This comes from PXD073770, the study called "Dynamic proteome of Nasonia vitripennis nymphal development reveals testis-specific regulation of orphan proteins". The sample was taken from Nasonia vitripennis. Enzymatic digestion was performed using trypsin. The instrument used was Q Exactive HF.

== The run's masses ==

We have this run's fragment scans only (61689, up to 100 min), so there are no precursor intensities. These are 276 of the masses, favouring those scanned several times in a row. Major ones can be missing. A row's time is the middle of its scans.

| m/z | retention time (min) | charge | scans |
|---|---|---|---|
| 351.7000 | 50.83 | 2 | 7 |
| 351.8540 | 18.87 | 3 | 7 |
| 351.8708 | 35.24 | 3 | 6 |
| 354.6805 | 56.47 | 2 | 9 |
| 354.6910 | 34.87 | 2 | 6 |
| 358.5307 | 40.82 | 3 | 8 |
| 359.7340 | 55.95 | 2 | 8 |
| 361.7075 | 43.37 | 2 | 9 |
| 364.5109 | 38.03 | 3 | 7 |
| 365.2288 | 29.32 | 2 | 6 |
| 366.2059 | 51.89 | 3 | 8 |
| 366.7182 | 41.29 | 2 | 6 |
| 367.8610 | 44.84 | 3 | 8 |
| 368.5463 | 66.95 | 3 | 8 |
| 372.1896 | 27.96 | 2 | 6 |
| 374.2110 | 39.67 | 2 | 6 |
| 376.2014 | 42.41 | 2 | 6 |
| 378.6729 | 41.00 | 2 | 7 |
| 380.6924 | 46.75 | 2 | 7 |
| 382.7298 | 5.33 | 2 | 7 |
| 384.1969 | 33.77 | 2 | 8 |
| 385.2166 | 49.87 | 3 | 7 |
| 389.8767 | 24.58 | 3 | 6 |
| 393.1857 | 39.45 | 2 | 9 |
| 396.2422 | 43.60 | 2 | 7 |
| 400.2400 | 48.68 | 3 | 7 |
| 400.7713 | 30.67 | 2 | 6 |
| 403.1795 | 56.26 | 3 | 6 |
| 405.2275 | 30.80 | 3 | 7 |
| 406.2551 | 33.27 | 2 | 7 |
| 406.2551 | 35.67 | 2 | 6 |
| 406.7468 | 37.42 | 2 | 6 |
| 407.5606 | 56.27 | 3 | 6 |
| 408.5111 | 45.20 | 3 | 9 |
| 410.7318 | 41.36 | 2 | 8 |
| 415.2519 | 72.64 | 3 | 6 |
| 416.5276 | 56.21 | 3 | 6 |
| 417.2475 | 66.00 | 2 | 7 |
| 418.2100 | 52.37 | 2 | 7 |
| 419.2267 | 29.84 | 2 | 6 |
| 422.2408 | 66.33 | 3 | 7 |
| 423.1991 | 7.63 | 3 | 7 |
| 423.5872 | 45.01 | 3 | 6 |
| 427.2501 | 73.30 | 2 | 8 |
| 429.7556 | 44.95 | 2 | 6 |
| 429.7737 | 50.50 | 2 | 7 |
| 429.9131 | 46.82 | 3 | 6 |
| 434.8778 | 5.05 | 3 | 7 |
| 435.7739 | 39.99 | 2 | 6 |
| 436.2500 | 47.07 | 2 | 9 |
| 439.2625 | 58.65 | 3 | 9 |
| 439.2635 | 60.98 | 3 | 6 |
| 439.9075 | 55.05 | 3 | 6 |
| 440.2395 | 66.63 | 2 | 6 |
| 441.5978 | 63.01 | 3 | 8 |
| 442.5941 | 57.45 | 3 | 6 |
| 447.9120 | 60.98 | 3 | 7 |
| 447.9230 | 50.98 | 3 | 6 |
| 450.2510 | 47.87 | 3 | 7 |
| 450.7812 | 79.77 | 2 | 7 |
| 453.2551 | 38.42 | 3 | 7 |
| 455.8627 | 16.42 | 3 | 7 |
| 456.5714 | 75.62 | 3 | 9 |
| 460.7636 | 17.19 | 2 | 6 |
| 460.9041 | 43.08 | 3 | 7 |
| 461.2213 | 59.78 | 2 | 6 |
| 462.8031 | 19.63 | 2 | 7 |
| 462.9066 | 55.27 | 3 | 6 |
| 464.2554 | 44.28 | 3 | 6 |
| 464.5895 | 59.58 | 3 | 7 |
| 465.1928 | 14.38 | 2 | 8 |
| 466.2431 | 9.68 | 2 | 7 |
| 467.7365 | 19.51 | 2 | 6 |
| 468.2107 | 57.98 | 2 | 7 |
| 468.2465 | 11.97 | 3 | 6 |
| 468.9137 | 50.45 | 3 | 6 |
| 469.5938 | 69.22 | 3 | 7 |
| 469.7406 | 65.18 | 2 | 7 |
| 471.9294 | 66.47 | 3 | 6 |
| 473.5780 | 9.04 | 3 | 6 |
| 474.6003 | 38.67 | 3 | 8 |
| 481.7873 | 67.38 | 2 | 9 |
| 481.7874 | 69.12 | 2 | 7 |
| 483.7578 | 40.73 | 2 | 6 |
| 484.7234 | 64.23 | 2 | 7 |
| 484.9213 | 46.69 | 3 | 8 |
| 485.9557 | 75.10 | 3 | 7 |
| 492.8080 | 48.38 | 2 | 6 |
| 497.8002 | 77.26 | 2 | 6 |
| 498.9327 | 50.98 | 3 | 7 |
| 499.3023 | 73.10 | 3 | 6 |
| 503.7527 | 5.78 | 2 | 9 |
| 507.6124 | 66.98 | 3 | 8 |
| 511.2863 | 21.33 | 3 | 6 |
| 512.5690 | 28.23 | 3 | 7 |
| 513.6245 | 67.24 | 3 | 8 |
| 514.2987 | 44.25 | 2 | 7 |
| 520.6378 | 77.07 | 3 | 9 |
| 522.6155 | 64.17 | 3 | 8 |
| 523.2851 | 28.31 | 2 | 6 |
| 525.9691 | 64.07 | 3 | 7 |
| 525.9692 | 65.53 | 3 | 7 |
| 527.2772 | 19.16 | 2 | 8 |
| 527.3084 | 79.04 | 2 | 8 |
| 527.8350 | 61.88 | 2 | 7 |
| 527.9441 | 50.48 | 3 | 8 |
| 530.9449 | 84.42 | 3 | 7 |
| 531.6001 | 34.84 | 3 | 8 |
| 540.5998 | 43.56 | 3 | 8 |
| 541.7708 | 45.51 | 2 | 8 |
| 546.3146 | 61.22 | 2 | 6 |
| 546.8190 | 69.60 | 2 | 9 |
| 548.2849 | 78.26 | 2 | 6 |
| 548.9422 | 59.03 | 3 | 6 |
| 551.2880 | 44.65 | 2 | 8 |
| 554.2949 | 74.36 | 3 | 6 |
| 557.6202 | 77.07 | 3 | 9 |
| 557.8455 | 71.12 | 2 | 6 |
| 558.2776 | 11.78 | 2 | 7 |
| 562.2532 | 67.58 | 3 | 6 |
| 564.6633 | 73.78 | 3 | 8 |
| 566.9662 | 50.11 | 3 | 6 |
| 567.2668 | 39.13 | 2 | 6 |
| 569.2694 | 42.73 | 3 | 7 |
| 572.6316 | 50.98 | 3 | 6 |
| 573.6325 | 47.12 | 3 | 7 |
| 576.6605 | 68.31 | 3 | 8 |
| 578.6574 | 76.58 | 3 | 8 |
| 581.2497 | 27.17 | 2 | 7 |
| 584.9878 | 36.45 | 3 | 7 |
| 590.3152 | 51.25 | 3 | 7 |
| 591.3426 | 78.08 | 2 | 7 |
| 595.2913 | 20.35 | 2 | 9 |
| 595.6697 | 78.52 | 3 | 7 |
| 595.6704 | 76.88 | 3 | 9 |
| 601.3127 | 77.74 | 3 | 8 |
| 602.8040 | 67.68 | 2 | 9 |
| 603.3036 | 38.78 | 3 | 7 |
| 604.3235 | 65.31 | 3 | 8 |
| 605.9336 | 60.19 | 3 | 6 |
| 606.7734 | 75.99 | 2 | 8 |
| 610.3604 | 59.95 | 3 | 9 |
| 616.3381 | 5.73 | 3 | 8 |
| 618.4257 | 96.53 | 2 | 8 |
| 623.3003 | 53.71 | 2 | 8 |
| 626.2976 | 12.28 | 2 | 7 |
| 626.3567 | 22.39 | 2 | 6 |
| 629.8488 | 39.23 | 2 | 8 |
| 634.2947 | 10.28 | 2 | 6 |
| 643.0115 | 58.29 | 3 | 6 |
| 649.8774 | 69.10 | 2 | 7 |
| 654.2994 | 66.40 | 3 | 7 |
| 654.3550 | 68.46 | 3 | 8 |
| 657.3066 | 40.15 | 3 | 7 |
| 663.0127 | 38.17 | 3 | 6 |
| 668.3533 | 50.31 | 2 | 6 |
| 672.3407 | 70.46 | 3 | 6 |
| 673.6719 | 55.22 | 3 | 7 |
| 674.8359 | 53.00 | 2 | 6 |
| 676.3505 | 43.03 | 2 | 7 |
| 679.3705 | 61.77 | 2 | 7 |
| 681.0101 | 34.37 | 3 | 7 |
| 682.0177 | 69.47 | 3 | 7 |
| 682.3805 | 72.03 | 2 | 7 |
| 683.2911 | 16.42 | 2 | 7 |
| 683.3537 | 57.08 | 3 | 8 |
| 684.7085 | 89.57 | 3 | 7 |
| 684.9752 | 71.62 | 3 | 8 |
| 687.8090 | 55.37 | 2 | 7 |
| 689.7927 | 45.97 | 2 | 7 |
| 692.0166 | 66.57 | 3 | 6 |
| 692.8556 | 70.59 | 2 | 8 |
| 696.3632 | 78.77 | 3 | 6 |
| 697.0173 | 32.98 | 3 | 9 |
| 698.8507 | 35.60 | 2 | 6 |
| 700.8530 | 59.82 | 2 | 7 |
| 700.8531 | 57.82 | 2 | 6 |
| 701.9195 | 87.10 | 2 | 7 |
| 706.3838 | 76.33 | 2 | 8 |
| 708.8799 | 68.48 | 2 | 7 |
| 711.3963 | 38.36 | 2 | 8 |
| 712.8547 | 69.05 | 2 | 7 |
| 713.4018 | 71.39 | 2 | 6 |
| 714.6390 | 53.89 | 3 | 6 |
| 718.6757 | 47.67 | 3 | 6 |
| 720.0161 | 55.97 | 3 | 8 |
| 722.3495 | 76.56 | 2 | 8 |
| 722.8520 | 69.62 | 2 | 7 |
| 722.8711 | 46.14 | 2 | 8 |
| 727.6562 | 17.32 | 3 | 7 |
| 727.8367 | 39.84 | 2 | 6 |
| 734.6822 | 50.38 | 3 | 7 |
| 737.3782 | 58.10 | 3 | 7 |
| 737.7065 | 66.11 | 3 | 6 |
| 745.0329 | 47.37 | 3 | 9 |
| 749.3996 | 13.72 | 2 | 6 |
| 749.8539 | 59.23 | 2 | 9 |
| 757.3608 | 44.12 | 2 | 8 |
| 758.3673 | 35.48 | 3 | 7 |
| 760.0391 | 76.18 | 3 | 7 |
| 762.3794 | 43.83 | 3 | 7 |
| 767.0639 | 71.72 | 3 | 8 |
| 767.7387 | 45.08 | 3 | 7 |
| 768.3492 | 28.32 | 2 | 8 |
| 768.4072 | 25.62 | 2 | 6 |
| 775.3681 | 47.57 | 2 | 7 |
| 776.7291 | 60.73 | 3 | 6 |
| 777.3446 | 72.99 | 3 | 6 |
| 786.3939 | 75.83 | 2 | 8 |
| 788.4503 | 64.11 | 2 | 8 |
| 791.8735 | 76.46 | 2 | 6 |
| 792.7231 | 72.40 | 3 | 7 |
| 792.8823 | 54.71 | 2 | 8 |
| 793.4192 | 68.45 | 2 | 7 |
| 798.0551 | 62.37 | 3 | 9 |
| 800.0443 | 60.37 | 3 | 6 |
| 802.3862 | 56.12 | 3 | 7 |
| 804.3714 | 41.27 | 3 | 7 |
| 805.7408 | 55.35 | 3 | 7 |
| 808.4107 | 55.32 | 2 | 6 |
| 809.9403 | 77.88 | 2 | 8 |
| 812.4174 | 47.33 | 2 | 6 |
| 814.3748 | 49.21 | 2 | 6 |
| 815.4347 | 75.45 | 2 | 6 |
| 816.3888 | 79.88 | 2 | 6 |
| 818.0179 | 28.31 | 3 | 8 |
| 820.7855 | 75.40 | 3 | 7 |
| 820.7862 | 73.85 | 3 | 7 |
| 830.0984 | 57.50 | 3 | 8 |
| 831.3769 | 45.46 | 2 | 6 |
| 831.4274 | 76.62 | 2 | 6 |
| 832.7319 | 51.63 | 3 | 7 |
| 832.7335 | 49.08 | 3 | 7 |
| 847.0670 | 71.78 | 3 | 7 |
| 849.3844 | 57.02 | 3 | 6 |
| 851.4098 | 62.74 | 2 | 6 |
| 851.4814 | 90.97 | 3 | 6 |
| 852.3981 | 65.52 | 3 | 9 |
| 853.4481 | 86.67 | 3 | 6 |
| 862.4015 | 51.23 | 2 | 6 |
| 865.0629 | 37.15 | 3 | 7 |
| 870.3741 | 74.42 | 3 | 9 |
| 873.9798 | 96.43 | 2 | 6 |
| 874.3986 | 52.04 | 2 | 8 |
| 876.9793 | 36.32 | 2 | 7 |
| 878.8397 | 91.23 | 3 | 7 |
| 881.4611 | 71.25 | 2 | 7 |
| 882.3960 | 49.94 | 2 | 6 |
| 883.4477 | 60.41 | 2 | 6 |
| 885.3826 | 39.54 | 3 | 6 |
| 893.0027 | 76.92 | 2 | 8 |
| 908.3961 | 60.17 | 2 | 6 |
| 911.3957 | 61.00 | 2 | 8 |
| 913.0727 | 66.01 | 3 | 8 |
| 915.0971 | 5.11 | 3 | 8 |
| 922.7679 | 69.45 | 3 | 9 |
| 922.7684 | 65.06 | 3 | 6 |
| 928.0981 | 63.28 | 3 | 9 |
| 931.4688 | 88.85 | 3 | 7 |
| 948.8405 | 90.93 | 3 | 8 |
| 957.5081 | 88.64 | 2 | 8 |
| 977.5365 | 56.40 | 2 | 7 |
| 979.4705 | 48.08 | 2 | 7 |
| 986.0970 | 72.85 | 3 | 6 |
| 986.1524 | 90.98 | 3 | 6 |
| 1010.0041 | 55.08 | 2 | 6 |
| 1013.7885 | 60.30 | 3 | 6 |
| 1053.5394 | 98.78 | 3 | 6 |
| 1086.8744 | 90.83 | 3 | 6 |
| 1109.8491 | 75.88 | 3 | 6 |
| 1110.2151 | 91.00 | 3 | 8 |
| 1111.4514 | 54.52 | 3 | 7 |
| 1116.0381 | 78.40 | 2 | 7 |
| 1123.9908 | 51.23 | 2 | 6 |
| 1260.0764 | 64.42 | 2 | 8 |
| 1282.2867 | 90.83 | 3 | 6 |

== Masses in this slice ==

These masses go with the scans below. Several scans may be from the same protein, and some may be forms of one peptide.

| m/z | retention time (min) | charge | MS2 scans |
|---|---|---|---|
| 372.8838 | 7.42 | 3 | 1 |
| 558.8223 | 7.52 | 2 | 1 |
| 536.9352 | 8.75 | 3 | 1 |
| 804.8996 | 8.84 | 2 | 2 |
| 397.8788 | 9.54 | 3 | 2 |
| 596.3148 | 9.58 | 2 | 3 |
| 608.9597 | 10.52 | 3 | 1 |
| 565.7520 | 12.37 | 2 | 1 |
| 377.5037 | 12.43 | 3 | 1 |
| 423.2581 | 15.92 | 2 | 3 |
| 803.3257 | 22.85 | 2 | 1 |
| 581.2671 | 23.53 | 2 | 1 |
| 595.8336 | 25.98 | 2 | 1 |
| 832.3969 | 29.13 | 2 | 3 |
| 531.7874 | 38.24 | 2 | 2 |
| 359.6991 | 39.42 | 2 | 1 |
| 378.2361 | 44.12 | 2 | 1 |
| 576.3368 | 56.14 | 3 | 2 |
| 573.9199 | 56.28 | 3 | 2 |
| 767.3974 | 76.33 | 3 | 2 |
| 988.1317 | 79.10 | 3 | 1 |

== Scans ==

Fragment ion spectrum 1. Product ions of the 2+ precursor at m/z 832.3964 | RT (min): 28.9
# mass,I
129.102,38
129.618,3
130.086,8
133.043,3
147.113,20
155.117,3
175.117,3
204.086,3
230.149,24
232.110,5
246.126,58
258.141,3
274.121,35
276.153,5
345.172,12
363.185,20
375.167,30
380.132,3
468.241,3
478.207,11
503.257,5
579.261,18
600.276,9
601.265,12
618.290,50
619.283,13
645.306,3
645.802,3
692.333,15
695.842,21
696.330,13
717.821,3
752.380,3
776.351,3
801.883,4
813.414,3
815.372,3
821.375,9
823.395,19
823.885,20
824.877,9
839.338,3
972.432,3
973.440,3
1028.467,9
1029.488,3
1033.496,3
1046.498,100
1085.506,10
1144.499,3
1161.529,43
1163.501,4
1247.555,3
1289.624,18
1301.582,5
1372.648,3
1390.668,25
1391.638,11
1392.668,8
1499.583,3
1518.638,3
Candidate sequences:
* C(cam)LTKDPQELTDSEK (99%)
Identified fragments: 129.102 y1-H2O | 130.086 y1-NH3 | 133.043 a1 | 147.113 y1 | 230.149 internal TK | 246.126 a2 | 258.141 y2-H2O | 274.121 b2 | 276.153 y2 | 345.172 y3-H2O | 363.185 y3 | 375.167 b3 | 468.241 internal PQEL | 478.207 y4 | 503.257 b4 | 579.261 y5 | 600.276 b5-H2O | 601.265 b5-NH3 | 618.290 b5 | 645.306 y11++ | 645.802 y11++ isotope | 692.333 y6 | 695.842 y12++ | 752.380 y13++ | 821.375 y7 | 823.395 prec-H2O++ | 823.885 prec-NH3++ | 972.432 b8 | 973.440 b8 isotope | 1029.488 y9-NH3 | 1046.498 y9 | 1144.499 y10-NH3 | 1161.529 y10 | 1289.624 y11 | 1301.582 b11 | 1372.648 y12-H2O | 1390.668 y12

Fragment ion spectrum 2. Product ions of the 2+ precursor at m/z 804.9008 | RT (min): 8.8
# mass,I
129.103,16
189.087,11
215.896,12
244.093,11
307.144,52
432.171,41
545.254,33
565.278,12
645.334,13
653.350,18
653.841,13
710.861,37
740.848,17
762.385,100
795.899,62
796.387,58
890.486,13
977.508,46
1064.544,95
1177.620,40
Candidate sequences:
* STDQLSSKPTKEC(cam)K (99%)
Identified fragments: 129.103 y1-H2O | 189.087 b2 | 244.093 internal DQ | 307.144 y2 | 432.171 b4 | 545.254 b5 | 653.350 y11++ | 710.861 y12++ | 762.385 y6 | 795.899 prec-H2O++ | 796.387 prec-NH3++ | 890.486 y7 | 977.508 y8 | 1064.544 y9 | 1177.620 y10

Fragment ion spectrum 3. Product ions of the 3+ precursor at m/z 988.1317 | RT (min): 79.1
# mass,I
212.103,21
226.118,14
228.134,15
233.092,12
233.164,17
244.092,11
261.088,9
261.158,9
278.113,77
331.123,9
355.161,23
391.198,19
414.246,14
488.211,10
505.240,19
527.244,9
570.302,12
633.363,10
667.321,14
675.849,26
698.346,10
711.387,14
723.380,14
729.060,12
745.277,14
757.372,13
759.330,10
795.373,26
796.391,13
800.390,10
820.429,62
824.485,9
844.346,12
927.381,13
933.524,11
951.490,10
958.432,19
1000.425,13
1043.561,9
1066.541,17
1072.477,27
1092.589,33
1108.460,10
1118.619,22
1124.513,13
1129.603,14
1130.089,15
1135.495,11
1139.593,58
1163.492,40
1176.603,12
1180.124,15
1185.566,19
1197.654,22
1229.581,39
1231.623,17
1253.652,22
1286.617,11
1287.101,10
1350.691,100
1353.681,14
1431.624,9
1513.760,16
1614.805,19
Candidate sequences:
* YNLNPIC(cam)GSDDVTYPNPSMLYC(cam)IKK (90%)
Identified fragments: 212.103 internal NP | 228.134 internal NL | 261.088 b2-NH3 | 278.113 b2 | 391.198 b3 | 488.211 b4-NH3 | 505.240 b4 | 570.302 y9++ | 675.849 y11++ | 698.346 b6-NH3 | 711.387 y5 | 757.372 y12++ | 1124.513 y19++ | 1139.593 y9 | 1229.581 y21++ | 1253.652 y10 | 1286.617 y22++ | 1350.691 y11 | 1431.624 b13-H2O | 1513.760 y12 | 1614.805 y13
Another precursor seems to contribute: LFNETTATALTYGIYKQDLPPPDAAPR/3 at m/z 988.51, with 261.158 b2 | 414.246 y4 | 723.380 y7 | 820.429 y8 | 1176.603 y11

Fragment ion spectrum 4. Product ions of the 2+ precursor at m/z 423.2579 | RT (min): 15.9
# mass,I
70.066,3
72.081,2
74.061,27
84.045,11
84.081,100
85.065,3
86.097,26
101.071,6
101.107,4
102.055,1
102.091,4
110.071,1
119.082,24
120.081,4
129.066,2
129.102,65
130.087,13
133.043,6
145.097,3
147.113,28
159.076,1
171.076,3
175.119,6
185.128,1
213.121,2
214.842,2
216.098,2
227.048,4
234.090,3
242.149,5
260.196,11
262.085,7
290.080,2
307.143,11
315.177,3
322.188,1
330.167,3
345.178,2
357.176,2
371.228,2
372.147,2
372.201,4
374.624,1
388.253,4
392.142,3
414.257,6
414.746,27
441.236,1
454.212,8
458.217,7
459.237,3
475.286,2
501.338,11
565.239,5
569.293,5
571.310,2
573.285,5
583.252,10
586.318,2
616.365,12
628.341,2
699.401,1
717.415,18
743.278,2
Candidate sequences:
* KTDLQIK (99%)
Identified fragments: 74.061 immonium T | 84.045 immonium Q-NH3 | 84.081 immonium K-NH3 | 86.097 immonium L/I | 101.071 immonium Q | 101.107 a1 | 129.102 y1-H2O | 130.087 y1-NH3 | 147.113 y1 | 213.121 b2-NH3 | 260.196 y2 | 330.167 internal TDL | 345.178 b3 | 357.176 internal DLQ | 371.228 y3-NH3 | 388.253 y3 | 414.257 prec-H2O++ | 414.746 prec-NH3++ | 441.236 b4-NH3 | 501.338 y4 | 569.293 b5-NH3 | 586.318 b5 | 616.365 y5 | 699.401 b6 | 717.415 y6

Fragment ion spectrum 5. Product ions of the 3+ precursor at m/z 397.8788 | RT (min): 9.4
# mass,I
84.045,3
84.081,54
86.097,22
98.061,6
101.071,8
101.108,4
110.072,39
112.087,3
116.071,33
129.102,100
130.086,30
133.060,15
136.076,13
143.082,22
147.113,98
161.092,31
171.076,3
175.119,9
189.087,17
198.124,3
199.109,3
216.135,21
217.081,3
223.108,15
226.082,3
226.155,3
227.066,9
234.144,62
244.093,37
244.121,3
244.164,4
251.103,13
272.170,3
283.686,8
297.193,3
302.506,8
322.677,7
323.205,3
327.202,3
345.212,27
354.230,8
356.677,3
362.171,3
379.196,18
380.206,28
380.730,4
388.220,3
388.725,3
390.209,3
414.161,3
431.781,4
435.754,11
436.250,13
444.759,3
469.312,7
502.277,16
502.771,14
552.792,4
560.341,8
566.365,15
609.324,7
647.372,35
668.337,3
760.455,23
Relative to scan 2, the neutral mass is about 417.17 Da lighter. The peaks in common include scan 2's b2. Moved by the same mass, divided by the ion's charge: scan 2's y6 to 345.212 (y3 here), y8 to 560.341 (y5 here), y9 to 647.372 (y6 here), y10 to 760.455 (y7 here), y11++ to 444.759 (y8++ here).
Candidate sequences:
* STDQLSSKPTK (98%)
Identified fragments: 84.045 immonium Q-NH3 | 84.081 immonium K-NH3 | 86.097 immonium L/I | 101.071 immonium Q | 101.108 immonium K | 116.071 y2-NH3++ | 129.102 y1-H2O | 130.086 y1-NH3 | 147.113 y1 | 161.092 a2 | 171.076 b2-H2O | 189.087 b2 | 327.202 y3-H2O | 345.212 y3 | 380.730 y7++ | 414.161 b4-H2O | 435.754 y8-H2O++ | 436.250 y8-NH3++ | 444.759 y8++ | 502.277 y9++ | 552.792 y10++ | 560.341 y5 | 647.372 y6 | 760.455 y7

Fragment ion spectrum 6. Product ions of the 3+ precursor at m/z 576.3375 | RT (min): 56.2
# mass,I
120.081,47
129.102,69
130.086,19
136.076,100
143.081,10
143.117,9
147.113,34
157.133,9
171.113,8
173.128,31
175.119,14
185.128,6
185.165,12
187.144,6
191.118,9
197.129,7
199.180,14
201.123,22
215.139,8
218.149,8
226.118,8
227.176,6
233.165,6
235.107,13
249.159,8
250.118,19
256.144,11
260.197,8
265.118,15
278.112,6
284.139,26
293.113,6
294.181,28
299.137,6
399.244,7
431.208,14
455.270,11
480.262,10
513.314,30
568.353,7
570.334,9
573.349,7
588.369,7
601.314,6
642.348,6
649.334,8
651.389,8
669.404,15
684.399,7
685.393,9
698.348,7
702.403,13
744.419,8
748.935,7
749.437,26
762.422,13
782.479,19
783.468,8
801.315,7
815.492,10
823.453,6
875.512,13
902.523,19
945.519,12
Candidate sequences:
* AASKKEPLSLEELLAK (99%)
Identified fragments: 129.102 y1-H2O | 130.086 y1-NH3 | 143.081 b2 | 147.113 y1 | 201.123 y2-NH3 | 218.149 y2 | 399.244 y7-H2O++ | 570.334 prec-H2O+++ | 573.349 y5 | 642.348 b12++ | 684.399 y6-H2O | 685.393 y12++ | 702.403 y6 | 749.437 y13++ | 815.492 y7 | 902.523 y8
Another precursor seems to contribute: RGQLLTLYGHSLQLK/3 at m/z 576.34, with 260.197 y2 | 455.270 b4 | 568.353 b5 | 588.369 y5 | 669.404 b6 | 945.519 y8

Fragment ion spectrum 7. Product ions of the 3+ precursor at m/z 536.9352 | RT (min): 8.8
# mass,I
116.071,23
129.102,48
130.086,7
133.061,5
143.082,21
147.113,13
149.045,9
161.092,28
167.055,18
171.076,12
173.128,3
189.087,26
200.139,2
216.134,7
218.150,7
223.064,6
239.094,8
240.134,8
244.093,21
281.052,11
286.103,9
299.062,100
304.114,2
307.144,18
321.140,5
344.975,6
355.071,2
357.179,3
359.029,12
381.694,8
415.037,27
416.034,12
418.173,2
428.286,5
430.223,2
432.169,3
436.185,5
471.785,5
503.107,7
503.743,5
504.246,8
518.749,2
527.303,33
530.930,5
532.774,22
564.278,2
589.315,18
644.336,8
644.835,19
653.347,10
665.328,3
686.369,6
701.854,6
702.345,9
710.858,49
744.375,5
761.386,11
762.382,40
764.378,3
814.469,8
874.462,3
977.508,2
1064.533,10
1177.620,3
Same neutral mass as scan 2, at another charge and at about the same time. The peaks in common include that scan's b4, y2, y6, y8, y9, y10, y11++ and y12++.
Candidate sequences:
* STDQLSSKPTKEC(cam)K (99%)
Identified fragments: 129.102 y1-H2O | 130.086 y1-NH3 | 147.113 y1 | 161.092 a2 | 171.076 b2-H2O | 189.087 b2 | 216.134 internal SK | 244.093 internal DQ | 286.103 b3-H2O | 304.114 b3 | 307.144 y2 | 357.179 internal DQL | 381.694 y6++ | 418.173 y3-H2O | 432.169 b4 | 436.185 y3 | 530.930 prec-H2O+++ | 532.774 y9++ | 564.278 y4 | 589.315 y10++ | 644.336 y11-H2O++ | 644.835 y11-NH3++ | 653.347 y11++ | 665.328 y5 | 701.854 y12-H2O++ | 702.345 y12-NH3++ | 710.858 y12++ | 744.375 y6-H2O | 761.386 y13++ | 762.382 y6 | 977.508 y8 | 1064.533 y9 | 1177.620 y10

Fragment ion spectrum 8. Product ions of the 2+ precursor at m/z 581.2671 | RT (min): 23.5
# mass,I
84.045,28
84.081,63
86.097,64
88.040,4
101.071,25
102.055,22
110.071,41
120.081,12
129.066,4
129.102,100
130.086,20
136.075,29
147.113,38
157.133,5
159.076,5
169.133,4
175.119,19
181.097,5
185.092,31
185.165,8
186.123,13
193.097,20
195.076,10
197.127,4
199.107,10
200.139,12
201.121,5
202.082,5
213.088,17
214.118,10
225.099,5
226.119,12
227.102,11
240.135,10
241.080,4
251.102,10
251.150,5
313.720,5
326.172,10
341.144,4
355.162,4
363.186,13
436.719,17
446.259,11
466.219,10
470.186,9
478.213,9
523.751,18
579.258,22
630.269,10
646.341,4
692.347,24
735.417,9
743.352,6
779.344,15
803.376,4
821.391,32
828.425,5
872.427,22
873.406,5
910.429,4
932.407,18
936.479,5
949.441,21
Relative to scan 1, this peptide measures about 502.26 Da lighter. Shared peaks include that scan's y1, y3, y4, y5, y6 and y7. Moved by the same mass: scan 1's b8 to 470.186 (b4 here).
Candidate sequences:
* DPQELTDSEK (99%)
Identified fragments: 84.045 immonium E-H2O | 84.081 immonium K-NH3 | 86.097 immonium L/I | 88.040 a1 | 101.071 immonium Q | 102.055 immonium E | 129.102 y1-H2O | 130.086 y1-NH3 | 147.113 y1 | 185.092 a2 | 195.076 b2-H2O | 213.088 b2 | 341.144 b3 | 355.162 internal PQE | 363.186 y3 | 466.219 y8-H2O++ | 470.186 b4 | 478.213 y4 | 523.751 y9++ | 579.258 y5 | 692.347 y6 | 803.376 y7-H2O | 821.391 y7 | 932.407 y8-NH3 | 949.441 y8

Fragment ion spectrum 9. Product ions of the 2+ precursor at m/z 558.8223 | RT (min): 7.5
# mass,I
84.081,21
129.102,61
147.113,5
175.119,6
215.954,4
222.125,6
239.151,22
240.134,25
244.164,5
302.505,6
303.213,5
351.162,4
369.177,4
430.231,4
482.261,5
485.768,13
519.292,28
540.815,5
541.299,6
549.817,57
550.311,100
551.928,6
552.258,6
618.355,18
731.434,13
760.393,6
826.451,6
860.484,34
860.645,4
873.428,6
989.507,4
Candidate sequences:
* QKELVSERK (99%)
Identified fragments: 84.081 immonium K-NH3 | 129.102 y1-H2O | 147.113 y1 | 239.151 b2-H2O | 240.134 b2-NH3 | 303.213 y2 | 369.177 b3-NH3 | 482.261 b4-NH3 | 485.768 b8++ | 519.292 y4 | 549.817 prec-H2O++ | 550.311 prec-NH3++ | 618.355 y5 | 731.434 y6 | 860.484 y7

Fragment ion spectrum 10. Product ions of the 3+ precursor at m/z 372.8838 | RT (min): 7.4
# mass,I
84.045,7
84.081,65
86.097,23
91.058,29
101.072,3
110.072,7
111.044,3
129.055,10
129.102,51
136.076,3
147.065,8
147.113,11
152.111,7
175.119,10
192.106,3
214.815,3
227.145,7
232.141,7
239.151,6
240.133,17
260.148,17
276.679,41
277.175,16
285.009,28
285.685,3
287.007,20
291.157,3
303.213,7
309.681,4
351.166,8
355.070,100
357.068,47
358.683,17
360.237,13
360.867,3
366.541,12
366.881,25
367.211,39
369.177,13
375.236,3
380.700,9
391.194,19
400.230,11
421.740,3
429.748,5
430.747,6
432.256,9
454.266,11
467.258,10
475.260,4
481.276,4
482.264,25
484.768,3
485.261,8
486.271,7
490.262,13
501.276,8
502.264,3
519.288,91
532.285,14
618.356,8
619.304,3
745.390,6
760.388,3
Same neutral mass as scan 9, in a different charge state and at about the same time. Recurring here: that scan's y1, y2, y4 and y5.
Candidate sequences:
* QKELVSERK (99%)
Identified fragments: 84.045 immonium E-H2O | 84.081 immonium K-NH3 | 86.097 immonium L/I | 101.072 a1 | 129.102 y1-H2O | 147.113 y1 | 152.111 y2++ | 239.151 b2-H2O | 240.133 b2-NH3 | 260.148 y4++ | 303.213 y2 | 309.681 y5++ | 366.881 prec-H2O+++ | 367.211 prec-NH3+++ | 369.177 b3-NH3 | 421.740 y7-H2O++ | 430.747 y7++ | 432.256 y3 | 481.276 b4-H2O | 482.264 b4-NH3 | 501.276 y4-H2O | 502.264 y4-NH3 | 519.288 y4 | 618.356 y5

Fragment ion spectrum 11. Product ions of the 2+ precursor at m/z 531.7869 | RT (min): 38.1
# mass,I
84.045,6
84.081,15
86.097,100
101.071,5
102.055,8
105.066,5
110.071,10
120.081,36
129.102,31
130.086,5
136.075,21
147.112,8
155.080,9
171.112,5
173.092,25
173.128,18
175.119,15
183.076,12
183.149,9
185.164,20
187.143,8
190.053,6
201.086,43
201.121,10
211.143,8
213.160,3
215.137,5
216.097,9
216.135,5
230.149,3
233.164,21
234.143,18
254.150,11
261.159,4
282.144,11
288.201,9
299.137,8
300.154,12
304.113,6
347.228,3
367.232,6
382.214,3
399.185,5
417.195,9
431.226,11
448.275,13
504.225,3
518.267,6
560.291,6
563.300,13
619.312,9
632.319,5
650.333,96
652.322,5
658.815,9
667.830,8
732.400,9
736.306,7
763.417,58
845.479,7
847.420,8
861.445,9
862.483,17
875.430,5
Candidate sequences:
* EAVISDTLSK (99%)
Identified fragments: 84.045 immonium E-H2O | 84.081 immonium K-NH3 | 86.097 immonium L/I | 102.055 a1 | 129.102 y1-H2O | 130.086 y1-NH3 | 147.112 y1 | 171.112 internal AV | 173.092 a2 | 173.128 internal IS-CO | 183.076 b2-H2O | 185.164 internal VI-CO | 187.143 internal TL-CO | 201.086 b2 | 201.121 internal IS | 213.160 internal VI | 215.137 internal TL | 216.135 y2-H2O | 234.143 y2 | 282.144 b3-H2O | 300.154 b3 | 304.113 internal SDT | 347.228 y3 | 382.214 y7++ | 417.195 internal ISDT | 448.275 y4 | 563.300 y5 | 632.319 y6-H2O | 650.333 y6 | 763.417 y7 | 862.483 y8

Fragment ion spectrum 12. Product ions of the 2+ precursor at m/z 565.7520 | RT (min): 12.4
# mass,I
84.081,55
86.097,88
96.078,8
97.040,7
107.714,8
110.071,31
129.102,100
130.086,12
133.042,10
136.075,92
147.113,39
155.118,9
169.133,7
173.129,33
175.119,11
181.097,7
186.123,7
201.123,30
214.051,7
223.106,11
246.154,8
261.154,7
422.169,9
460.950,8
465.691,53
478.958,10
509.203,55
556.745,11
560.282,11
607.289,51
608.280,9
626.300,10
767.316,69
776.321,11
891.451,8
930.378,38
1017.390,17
Candidate sequences:
* LSYC(cam)GKC(cam)DK (99%)
Identified fragments: 84.081 immonium K-NH3 | 86.097 immonium L/I | 129.102 y1-H2O | 130.086 y1-NH3 | 133.042 immonium C(cam) | 136.075 immonium Y | 147.113 y1 | 173.129 a2 | 186.123 internal GK | 201.123 b2 | 422.169 y3 | 465.691 y7++ | 509.203 y8++ | 556.745 prec-H2O++ | 607.289 y5 | 767.316 y6 | 930.378 y7

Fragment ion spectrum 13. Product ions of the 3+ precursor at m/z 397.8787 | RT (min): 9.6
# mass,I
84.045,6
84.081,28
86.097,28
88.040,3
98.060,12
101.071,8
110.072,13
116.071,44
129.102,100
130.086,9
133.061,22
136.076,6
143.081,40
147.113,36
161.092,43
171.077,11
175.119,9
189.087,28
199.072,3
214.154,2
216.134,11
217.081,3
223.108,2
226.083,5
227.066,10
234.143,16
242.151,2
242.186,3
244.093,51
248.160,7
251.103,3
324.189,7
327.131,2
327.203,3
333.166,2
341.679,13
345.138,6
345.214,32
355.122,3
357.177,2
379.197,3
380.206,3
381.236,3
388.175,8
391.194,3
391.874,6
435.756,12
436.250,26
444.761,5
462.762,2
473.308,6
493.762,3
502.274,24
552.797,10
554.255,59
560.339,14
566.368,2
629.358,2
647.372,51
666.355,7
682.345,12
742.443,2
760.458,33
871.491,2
The same precursor as scan 5 and at about the same time. Recurring here: scan 5's y1, y3, y5, y6, y7, y8++, y9++ and y10++.
Candidate sequences:
* STDQLSSKPTK (99%)
Identified fragments: 84.045 immonium Q-NH3 | 84.081 immonium K-NH3 | 86.097 immonium L/I | 88.040 immonium D | 101.071 immonium Q | 116.071 y2-NH3++ | 129.102 y1-H2O | 130.086 y1-NH3 | 147.113 y1 | 161.092 a2 | 171.077 b2-H2O | 189.087 b2 | 199.072 internal TD-H2O | 214.154 internal QL-CO | 216.134 internal SK | 217.081 internal TD | 242.151 internal QL | 244.093 internal DQ | 248.160 y2 | 324.189 y6++ | 327.131 internal TDQ-H2O | 327.203 y3-H2O | 345.138 internal TDQ | 345.214 y3 | 357.177 internal DQL | 391.874 prec-H2O+++ | 435.756 y8-H2O++ | 436.250 y8-NH3++ | 444.761 y8++ | 473.308 y4 | 493.762 y9-NH3++ | 502.274 y9++ | 552.797 y10++ | 560.339 y5 | 629.358 y6-H2O | 647.372 y6 | 742.443 y7-H2O | 760.458 y7 | 871.491 y8-NH3

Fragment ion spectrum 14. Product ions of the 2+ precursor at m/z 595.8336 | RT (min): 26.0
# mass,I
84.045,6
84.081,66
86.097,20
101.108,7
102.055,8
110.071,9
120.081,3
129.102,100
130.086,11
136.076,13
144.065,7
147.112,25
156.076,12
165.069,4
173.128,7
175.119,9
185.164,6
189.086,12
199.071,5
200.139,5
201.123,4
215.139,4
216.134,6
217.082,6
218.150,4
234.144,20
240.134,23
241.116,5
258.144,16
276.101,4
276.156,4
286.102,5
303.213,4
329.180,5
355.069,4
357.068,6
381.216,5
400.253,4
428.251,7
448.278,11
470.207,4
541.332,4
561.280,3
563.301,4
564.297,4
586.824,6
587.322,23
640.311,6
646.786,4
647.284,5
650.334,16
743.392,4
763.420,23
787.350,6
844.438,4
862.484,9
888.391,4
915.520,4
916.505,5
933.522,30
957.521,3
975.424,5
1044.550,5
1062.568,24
Relative to scan 11, the neutral mass is about 128.09 Da heavier. Recurring here: that scan's y1, y2, y4, y5, y6, y7 and y8. Moved by the same mass: that scan's b2 to 329.180 (b3 here), b3 to 428.251 (b4 here).
Candidate sequences:
* KEAVISDTLSK (99%)
Identified fragments: 84.045 immonium E-H2O | 84.081 immonium K-NH3 | 86.097 immonium L/I | 101.108 a1 | 102.055 immonium E | 129.102 y1-H2O | 130.086 y1-NH3 | 147.112 y1 | 173.128 internal IS-CO | 189.086 internal DT-CO | 199.071 internal DT-H2O | 201.123 internal IS | 215.139 internal TL | 216.134 y2-H2O | 217.082 internal DT | 234.144 y2 | 240.134 b2-H2O | 241.116 b2-NH3 | 258.144 b2 | 329.180 b3 | 400.253 a4 | 428.251 b4 | 448.278 y4 | 541.332 b5 | 563.301 y5 | 586.824 prec-H2O++ | 587.322 prec-NH3++ | 650.334 y6 | 743.392 b7 | 763.420 y7 | 844.438 b8 | 862.484 y8 | 915.520 y9-H2O | 916.505 y9-NH3 | 933.522 y9 | 957.521 b9 | 1044.550 b10 | 1062.568 y10

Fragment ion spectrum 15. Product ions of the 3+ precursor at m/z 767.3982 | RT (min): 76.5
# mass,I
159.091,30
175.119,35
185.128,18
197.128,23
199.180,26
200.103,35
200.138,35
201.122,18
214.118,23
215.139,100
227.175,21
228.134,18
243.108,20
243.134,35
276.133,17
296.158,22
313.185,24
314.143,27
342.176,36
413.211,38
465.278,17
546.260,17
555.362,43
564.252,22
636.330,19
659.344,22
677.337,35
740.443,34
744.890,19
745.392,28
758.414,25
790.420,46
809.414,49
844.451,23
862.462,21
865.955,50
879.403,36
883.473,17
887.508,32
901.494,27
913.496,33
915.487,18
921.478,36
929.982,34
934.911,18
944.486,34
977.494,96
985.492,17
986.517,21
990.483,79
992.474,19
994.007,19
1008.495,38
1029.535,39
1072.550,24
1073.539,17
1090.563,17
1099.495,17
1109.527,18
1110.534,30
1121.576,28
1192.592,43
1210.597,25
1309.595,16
Candidate sequences:
* ELAQQIEEETNKFGQPLGIR (99%)
Identified fragments: 175.119 y1 | 215.139 a2 | 243.134 b2 | 296.158 b3-H2O | 313.185 internal LAQ | 555.362 y5 | 740.443 y7 | 744.890 y13++ | 745.392 y13++ isotope | 809.414 y14++ | 865.955 y15++ | 887.508 y8 | 921.478 y16-NH3++ | 929.982 y16++ | 985.492 y17-NH3++ | 994.007 y17++ | 1029.535 y18++

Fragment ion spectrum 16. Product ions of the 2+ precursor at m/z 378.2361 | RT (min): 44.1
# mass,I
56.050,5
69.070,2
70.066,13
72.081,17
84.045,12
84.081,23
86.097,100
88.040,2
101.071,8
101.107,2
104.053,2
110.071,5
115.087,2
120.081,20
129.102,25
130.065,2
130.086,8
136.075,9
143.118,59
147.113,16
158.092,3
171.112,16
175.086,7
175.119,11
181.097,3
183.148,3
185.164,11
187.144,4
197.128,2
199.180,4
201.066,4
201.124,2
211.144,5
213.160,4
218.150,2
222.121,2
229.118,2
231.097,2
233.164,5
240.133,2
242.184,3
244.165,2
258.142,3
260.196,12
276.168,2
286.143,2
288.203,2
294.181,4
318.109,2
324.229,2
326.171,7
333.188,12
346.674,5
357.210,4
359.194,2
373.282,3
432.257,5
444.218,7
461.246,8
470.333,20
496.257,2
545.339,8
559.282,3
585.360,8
Candidate sequences:
* GLDPIIK (55%)
* DIGPLIK (45%)
Another sequence also explains some of the peaks.
Identified fragments, taking the likeliest candidate: 70.066 immonium P | 84.081 immonium K-NH3 | 86.097 immonium L/I | 88.040 immonium D | 101.107 immonium K | 129.102 y1-H2O | 130.086 y1-NH3 | 143.118 a2 | 147.113 y1 | 171.112 b2 | 183.148 internal PI-CO | 201.124 internal LD-CO | 211.144 internal PI | 229.118 internal LD | 242.184 y2-H2O | 258.142 a3 | 260.196 y2 | 324.229 internal PII | 326.171 internal LDP | 373.282 y3 | 470.333 y4 | 585.360 y5

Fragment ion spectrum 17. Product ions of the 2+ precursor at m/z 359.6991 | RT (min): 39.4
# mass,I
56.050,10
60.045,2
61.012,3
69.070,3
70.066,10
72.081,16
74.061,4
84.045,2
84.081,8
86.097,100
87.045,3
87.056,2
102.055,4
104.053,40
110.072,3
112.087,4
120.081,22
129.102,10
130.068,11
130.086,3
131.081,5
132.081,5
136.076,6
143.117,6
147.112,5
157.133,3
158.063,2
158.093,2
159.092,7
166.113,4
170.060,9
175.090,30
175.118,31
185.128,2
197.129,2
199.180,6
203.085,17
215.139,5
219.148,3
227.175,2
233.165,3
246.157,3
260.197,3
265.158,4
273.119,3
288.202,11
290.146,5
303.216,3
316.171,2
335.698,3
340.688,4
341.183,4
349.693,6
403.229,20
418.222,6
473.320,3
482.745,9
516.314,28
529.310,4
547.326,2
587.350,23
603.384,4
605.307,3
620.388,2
Candidate sequences:
* MAIANAK (95%)
Identified fragments: 84.081 immonium K-NH3 | 86.097 immonium L/I | 87.056 immonium N | 104.053 immonium M | 129.102 y1-H2O | 130.086 y1-NH3 | 147.112 y1 | 157.133 internal AI-CO | 175.090 a2 | 185.128 internal AI | 203.085 b2 | 316.171 b3 | 403.229 y4 | 516.314 y5 | 587.350 y6

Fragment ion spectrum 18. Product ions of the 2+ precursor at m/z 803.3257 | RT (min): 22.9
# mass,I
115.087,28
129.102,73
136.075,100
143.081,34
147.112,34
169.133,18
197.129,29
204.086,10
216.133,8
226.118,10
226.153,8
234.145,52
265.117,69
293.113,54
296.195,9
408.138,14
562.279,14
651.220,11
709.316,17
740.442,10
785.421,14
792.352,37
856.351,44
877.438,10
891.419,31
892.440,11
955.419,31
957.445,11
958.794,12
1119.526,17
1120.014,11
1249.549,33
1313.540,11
Candidate sequences:
* YEDNEVM(ox)M(ox)NDVSK (99%)
Identified fragments: 129.102 y1-H2O | 136.075 immonium Y | 147.112 y1 | 216.133 y2-H2O | 234.145 y2 | 265.117 a2 | 293.113 b2 | 408.138 b3 | 562.279 y5 | 651.220 b5 | 709.316 y6 | 792.352 y7-CH4SO | 856.351 y7 | 891.419 y8-CH4SO | 955.419 y8 | 1313.540 y11

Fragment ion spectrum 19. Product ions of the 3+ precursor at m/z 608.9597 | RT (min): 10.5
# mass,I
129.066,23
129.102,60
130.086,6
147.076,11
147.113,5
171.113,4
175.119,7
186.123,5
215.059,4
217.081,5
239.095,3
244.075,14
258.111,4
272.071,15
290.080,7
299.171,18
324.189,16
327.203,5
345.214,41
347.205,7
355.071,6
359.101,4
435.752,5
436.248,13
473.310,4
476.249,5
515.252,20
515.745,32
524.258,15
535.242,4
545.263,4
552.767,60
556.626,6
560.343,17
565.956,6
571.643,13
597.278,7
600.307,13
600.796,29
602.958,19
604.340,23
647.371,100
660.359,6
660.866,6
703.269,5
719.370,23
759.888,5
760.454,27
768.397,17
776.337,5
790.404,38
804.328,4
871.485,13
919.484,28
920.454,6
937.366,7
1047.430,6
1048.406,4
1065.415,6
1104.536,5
Relative to scan 5, the neutral mass is about 633.24 Da heavier. Recurring here: that scan's y1, y3, y5, y6 and y7.
Candidate sequences:
* EC(cam)SEKSTDQLSSKPTK (99%)
Identified fragments: 129.102 y1-H2O | 130.086 y1-NH3 | 147.113 y1 | 217.081 internal SE | 272.071 b2-H2O | 290.080 b2 | 324.189 y6++ | 327.203 y3-H2O | 345.214 y3 | 359.101 b3-H2O | 435.752 y8-H2O++ | 436.248 y8-NH3++ | 473.310 y4 | 560.343 y5 | 602.958 prec-H2O+++ | 647.371 y6 | 660.359 y12++ | 660.866 y12++ isotope | 703.269 b6-H2O | 759.888 y14-NH3++ | 760.454 y7 | 768.397 y14++ | 804.328 b7-H2O | 871.485 y8-NH3 | 937.366 b8 | 1065.415 b9

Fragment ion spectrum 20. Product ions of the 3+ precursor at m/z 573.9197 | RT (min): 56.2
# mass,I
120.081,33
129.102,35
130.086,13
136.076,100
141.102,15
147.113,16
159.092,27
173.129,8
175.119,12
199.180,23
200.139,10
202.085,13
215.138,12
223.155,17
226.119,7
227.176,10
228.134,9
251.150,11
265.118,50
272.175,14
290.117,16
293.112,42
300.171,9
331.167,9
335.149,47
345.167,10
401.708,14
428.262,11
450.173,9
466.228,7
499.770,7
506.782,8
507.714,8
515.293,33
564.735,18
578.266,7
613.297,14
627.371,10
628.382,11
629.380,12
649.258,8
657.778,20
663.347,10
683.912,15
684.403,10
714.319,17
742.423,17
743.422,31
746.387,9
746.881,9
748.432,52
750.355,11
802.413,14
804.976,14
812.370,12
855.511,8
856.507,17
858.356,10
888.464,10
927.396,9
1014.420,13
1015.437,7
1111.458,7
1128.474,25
Candidate sequences:
* YELWNSDSFKDC(cam)R (99%)
Identified fragments: 120.081 immonium F | 136.076 immonium Y | 159.092 immonium W | 175.119 y1 | 265.118 a2 | 272.175 internal LW-CO | 293.112 b2 | 300.171 internal LW | 335.149 y2 | 450.173 y3 | 507.714 y8++ | 564.735 y9++ | 578.266 y4 | 649.258 y10-NH3++ | 657.778 y10++ | 714.319 y11++ | 812.370 y6 | 927.396 y7 | 1014.420 y8 | 1111.458 y9-NH3 | 1128.474 y9

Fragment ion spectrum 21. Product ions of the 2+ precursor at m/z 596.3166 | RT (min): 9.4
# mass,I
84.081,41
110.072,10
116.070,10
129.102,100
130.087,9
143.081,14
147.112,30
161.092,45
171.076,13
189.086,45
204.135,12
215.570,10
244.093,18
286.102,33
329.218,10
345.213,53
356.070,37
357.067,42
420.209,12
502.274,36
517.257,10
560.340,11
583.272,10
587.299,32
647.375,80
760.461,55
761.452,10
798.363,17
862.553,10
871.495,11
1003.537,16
The same neutral mass as scan 5, in a different charge state and at about the same time. Recurring here: scan 5's b2, y1, y3, y5, y6, y7 and y9++.
Candidate sequences:
* STDQLSSKPTK (99%)
Identified fragments: 84.081 immonium K-NH3 | 129.102 y1-H2O | 130.087 y1-NH3 | 147.112 y1 | 161.092 a2 | 171.076 b2-H2O | 189.086 b2 | 244.093 internal DQ | 286.102 b3-H2O | 345.213 y3 | 502.274 y9++ | 560.340 y5 | 587.299 prec-H2O++ | 647.375 y6 | 760.461 y7 | 871.495 y8-NH3 | 1003.537 y9

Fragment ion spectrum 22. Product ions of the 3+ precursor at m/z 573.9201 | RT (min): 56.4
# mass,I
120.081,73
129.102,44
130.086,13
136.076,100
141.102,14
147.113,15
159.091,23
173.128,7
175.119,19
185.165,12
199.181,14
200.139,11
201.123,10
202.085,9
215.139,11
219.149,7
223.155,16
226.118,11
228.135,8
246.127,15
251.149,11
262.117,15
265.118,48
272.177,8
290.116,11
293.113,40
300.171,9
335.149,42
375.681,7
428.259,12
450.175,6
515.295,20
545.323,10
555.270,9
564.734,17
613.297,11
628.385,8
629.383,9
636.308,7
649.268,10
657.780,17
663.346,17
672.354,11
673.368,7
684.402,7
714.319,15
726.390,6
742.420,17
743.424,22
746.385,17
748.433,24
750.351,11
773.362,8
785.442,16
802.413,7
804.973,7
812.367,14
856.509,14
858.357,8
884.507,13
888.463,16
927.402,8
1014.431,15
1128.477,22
The same precursor as scan 20 and at about the same time. Recurring here: that scan's y3, y6, y7, y8, y9, y9++, y10++ and y11++.
Candidate sequences:
* YELWNSDSFKDC(cam)R (99%)
Identified fragments: 120.081 immonium F | 136.076 immonium Y | 159.091 immonium W | 175.119 y1 | 265.118 a2 | 272.177 internal LW-CO | 293.113 b2 | 300.171 internal LW | 335.149 y2 | 450.175 y3 | 564.734 y9++ | 649.268 y10-NH3++ | 657.780 y10++ | 714.319 y11++ | 812.367 y6 | 927.402 y7 | 1014.431 y8 | 1128.477 y9

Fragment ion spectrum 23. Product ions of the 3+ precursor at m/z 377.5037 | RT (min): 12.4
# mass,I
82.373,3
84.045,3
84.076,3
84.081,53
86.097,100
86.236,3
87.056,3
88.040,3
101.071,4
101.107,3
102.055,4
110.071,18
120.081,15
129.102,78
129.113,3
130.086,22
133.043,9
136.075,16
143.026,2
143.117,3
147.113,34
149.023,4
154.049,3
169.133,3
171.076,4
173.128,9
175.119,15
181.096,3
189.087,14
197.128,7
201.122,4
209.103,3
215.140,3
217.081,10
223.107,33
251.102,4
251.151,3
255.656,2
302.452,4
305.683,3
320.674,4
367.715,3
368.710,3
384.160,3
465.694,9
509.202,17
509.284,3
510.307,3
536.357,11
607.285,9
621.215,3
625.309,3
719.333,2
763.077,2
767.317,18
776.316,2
Same neutral mass as scan 12, at another charge and at about the same time. Recurring here: scan 12's b2, y1, y5, y6, y7++ and y8++.
Candidate sequences:
* LSYC(cam)GKC(cam)DK (99%)
Identified fragments: 84.081 immonium K-NH3 | 86.097 immonium L/I | 88.040 immonium D | 101.107 immonium K | 129.102 y1-H2O | 130.086 y1-NH3 | 133.043 immonium C(cam) | 136.075 immonium Y | 147.113 y1 | 173.128 a2 | 201.122 b2 | 384.160 y6++ | 465.694 y7++ | 509.202 y8++ | 607.285 y5 | 767.317 y6

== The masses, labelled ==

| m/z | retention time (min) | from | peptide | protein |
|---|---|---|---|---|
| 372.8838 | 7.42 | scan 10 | QKELVSERK | Kazal-like domain-containing protein (A0A7M7QMC3) |
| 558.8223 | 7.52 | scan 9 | QKELVSERK | Kazal-like domain-containing protein (A0A7M7QMC3) |
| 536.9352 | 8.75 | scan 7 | STDQLSSKPTKEC(cam)K | Kazal-like domain-containing protein (A0A7M7QMC3) |
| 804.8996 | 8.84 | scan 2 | STDQLSSKPTKEC(cam)K | Kazal-like domain-containing protein (A0A7M7QMC3) |
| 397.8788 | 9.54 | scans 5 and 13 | STDQLSSKPTK | Kazal-like domain-containing protein (A0A7M7QMC3) |
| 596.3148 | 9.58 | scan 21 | STDQLSSKPTK | Kazal-like domain-containing protein (A0A7M7QMC3) |
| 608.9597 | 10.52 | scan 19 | EC(cam)SEKSTDQLSSKPTK | Kazal-like domain-containing protein (A0A7M7QMC3) |
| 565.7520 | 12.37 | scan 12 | LSYC(cam)GKC(cam)DK | Kazal-like domain-containing protein (A0A7M7QMC3) |
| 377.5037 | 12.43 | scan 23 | LSYC(cam)GKC(cam)DK | Kazal-like domain-containing protein (A0A7M7QMC3) |
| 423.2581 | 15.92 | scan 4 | KTDLQIK | Kazal-like domain-containing protein (A0A7M7QMC3) |
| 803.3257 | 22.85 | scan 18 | YEDNEVM(ox)M(ox)NDVSK | Kazal-like domain-containing protein (A0A7M7QMC3) |
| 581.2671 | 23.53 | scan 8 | DPQELTDSEK | Kazal-like domain-containing protein (A0A7M7QMC3) |
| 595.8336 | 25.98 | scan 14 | KEAVISDTLSK | Kazal-like domain-containing protein (A0A7M7QMC3) |
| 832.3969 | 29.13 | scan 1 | C(cam)LTKDPQELTDSEK | Kazal-like domain-containing protein (A0A7M7QMC3) |
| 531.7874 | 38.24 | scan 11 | EAVISDTLSK | Kazal-like domain-containing protein (A0A7M7QMC3) |
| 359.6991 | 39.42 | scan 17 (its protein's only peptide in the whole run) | MAIANAK | DDE Tnp4 domain-containing protein (A0A7M7QKD8) (rests on one peptide) |
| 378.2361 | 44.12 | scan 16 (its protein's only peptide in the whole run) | GLDPIIK (uncertain) | Selenoprotein F (A0A7M7G0Z9), if the peptide is right (rests on one peptide) |
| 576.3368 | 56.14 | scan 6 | AASKKEPLSLEELLAK | Probable ATP-dependent RNA helicase DDX23 (A0A7M7LLK9) |
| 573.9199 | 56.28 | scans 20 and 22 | YELWNSDSFKDC(cam)R | Kazal-like domain-containing protein (A0A7M7QMC3) |
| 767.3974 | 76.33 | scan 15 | ELAQQIEEETNKFGQPLGIR | Probable ATP-dependent RNA helicase DDX23 (A0A7M7LLK9) |
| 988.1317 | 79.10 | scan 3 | YNLNPIC(cam)GSDDVTYPNPSMLYC(cam)IKK | Kazal-like domain-containing protein (A0A7M7QMC3) |

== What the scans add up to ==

- Scans 1, 2, 3, 4, 5, 7, 8, 9, 10, 11, 12, 13, 14, 18, 19, 20, 21, 22 and 23: 13 peptides of Kazal-like domain-containing protein (A0A7M7QMC3). These scans cover residues 59-71, 114-132, 184-196, 215-239, 242-248, 253-266 and 365-392 of its 1241 residues.
- Scans 6 and 15: 2 peptides of Probable ATP-dependent RNA helicase DDX23 (100117972, A0A7M7LLK9). These scans cover residues 148-163 and 481-500 of its 821 residues.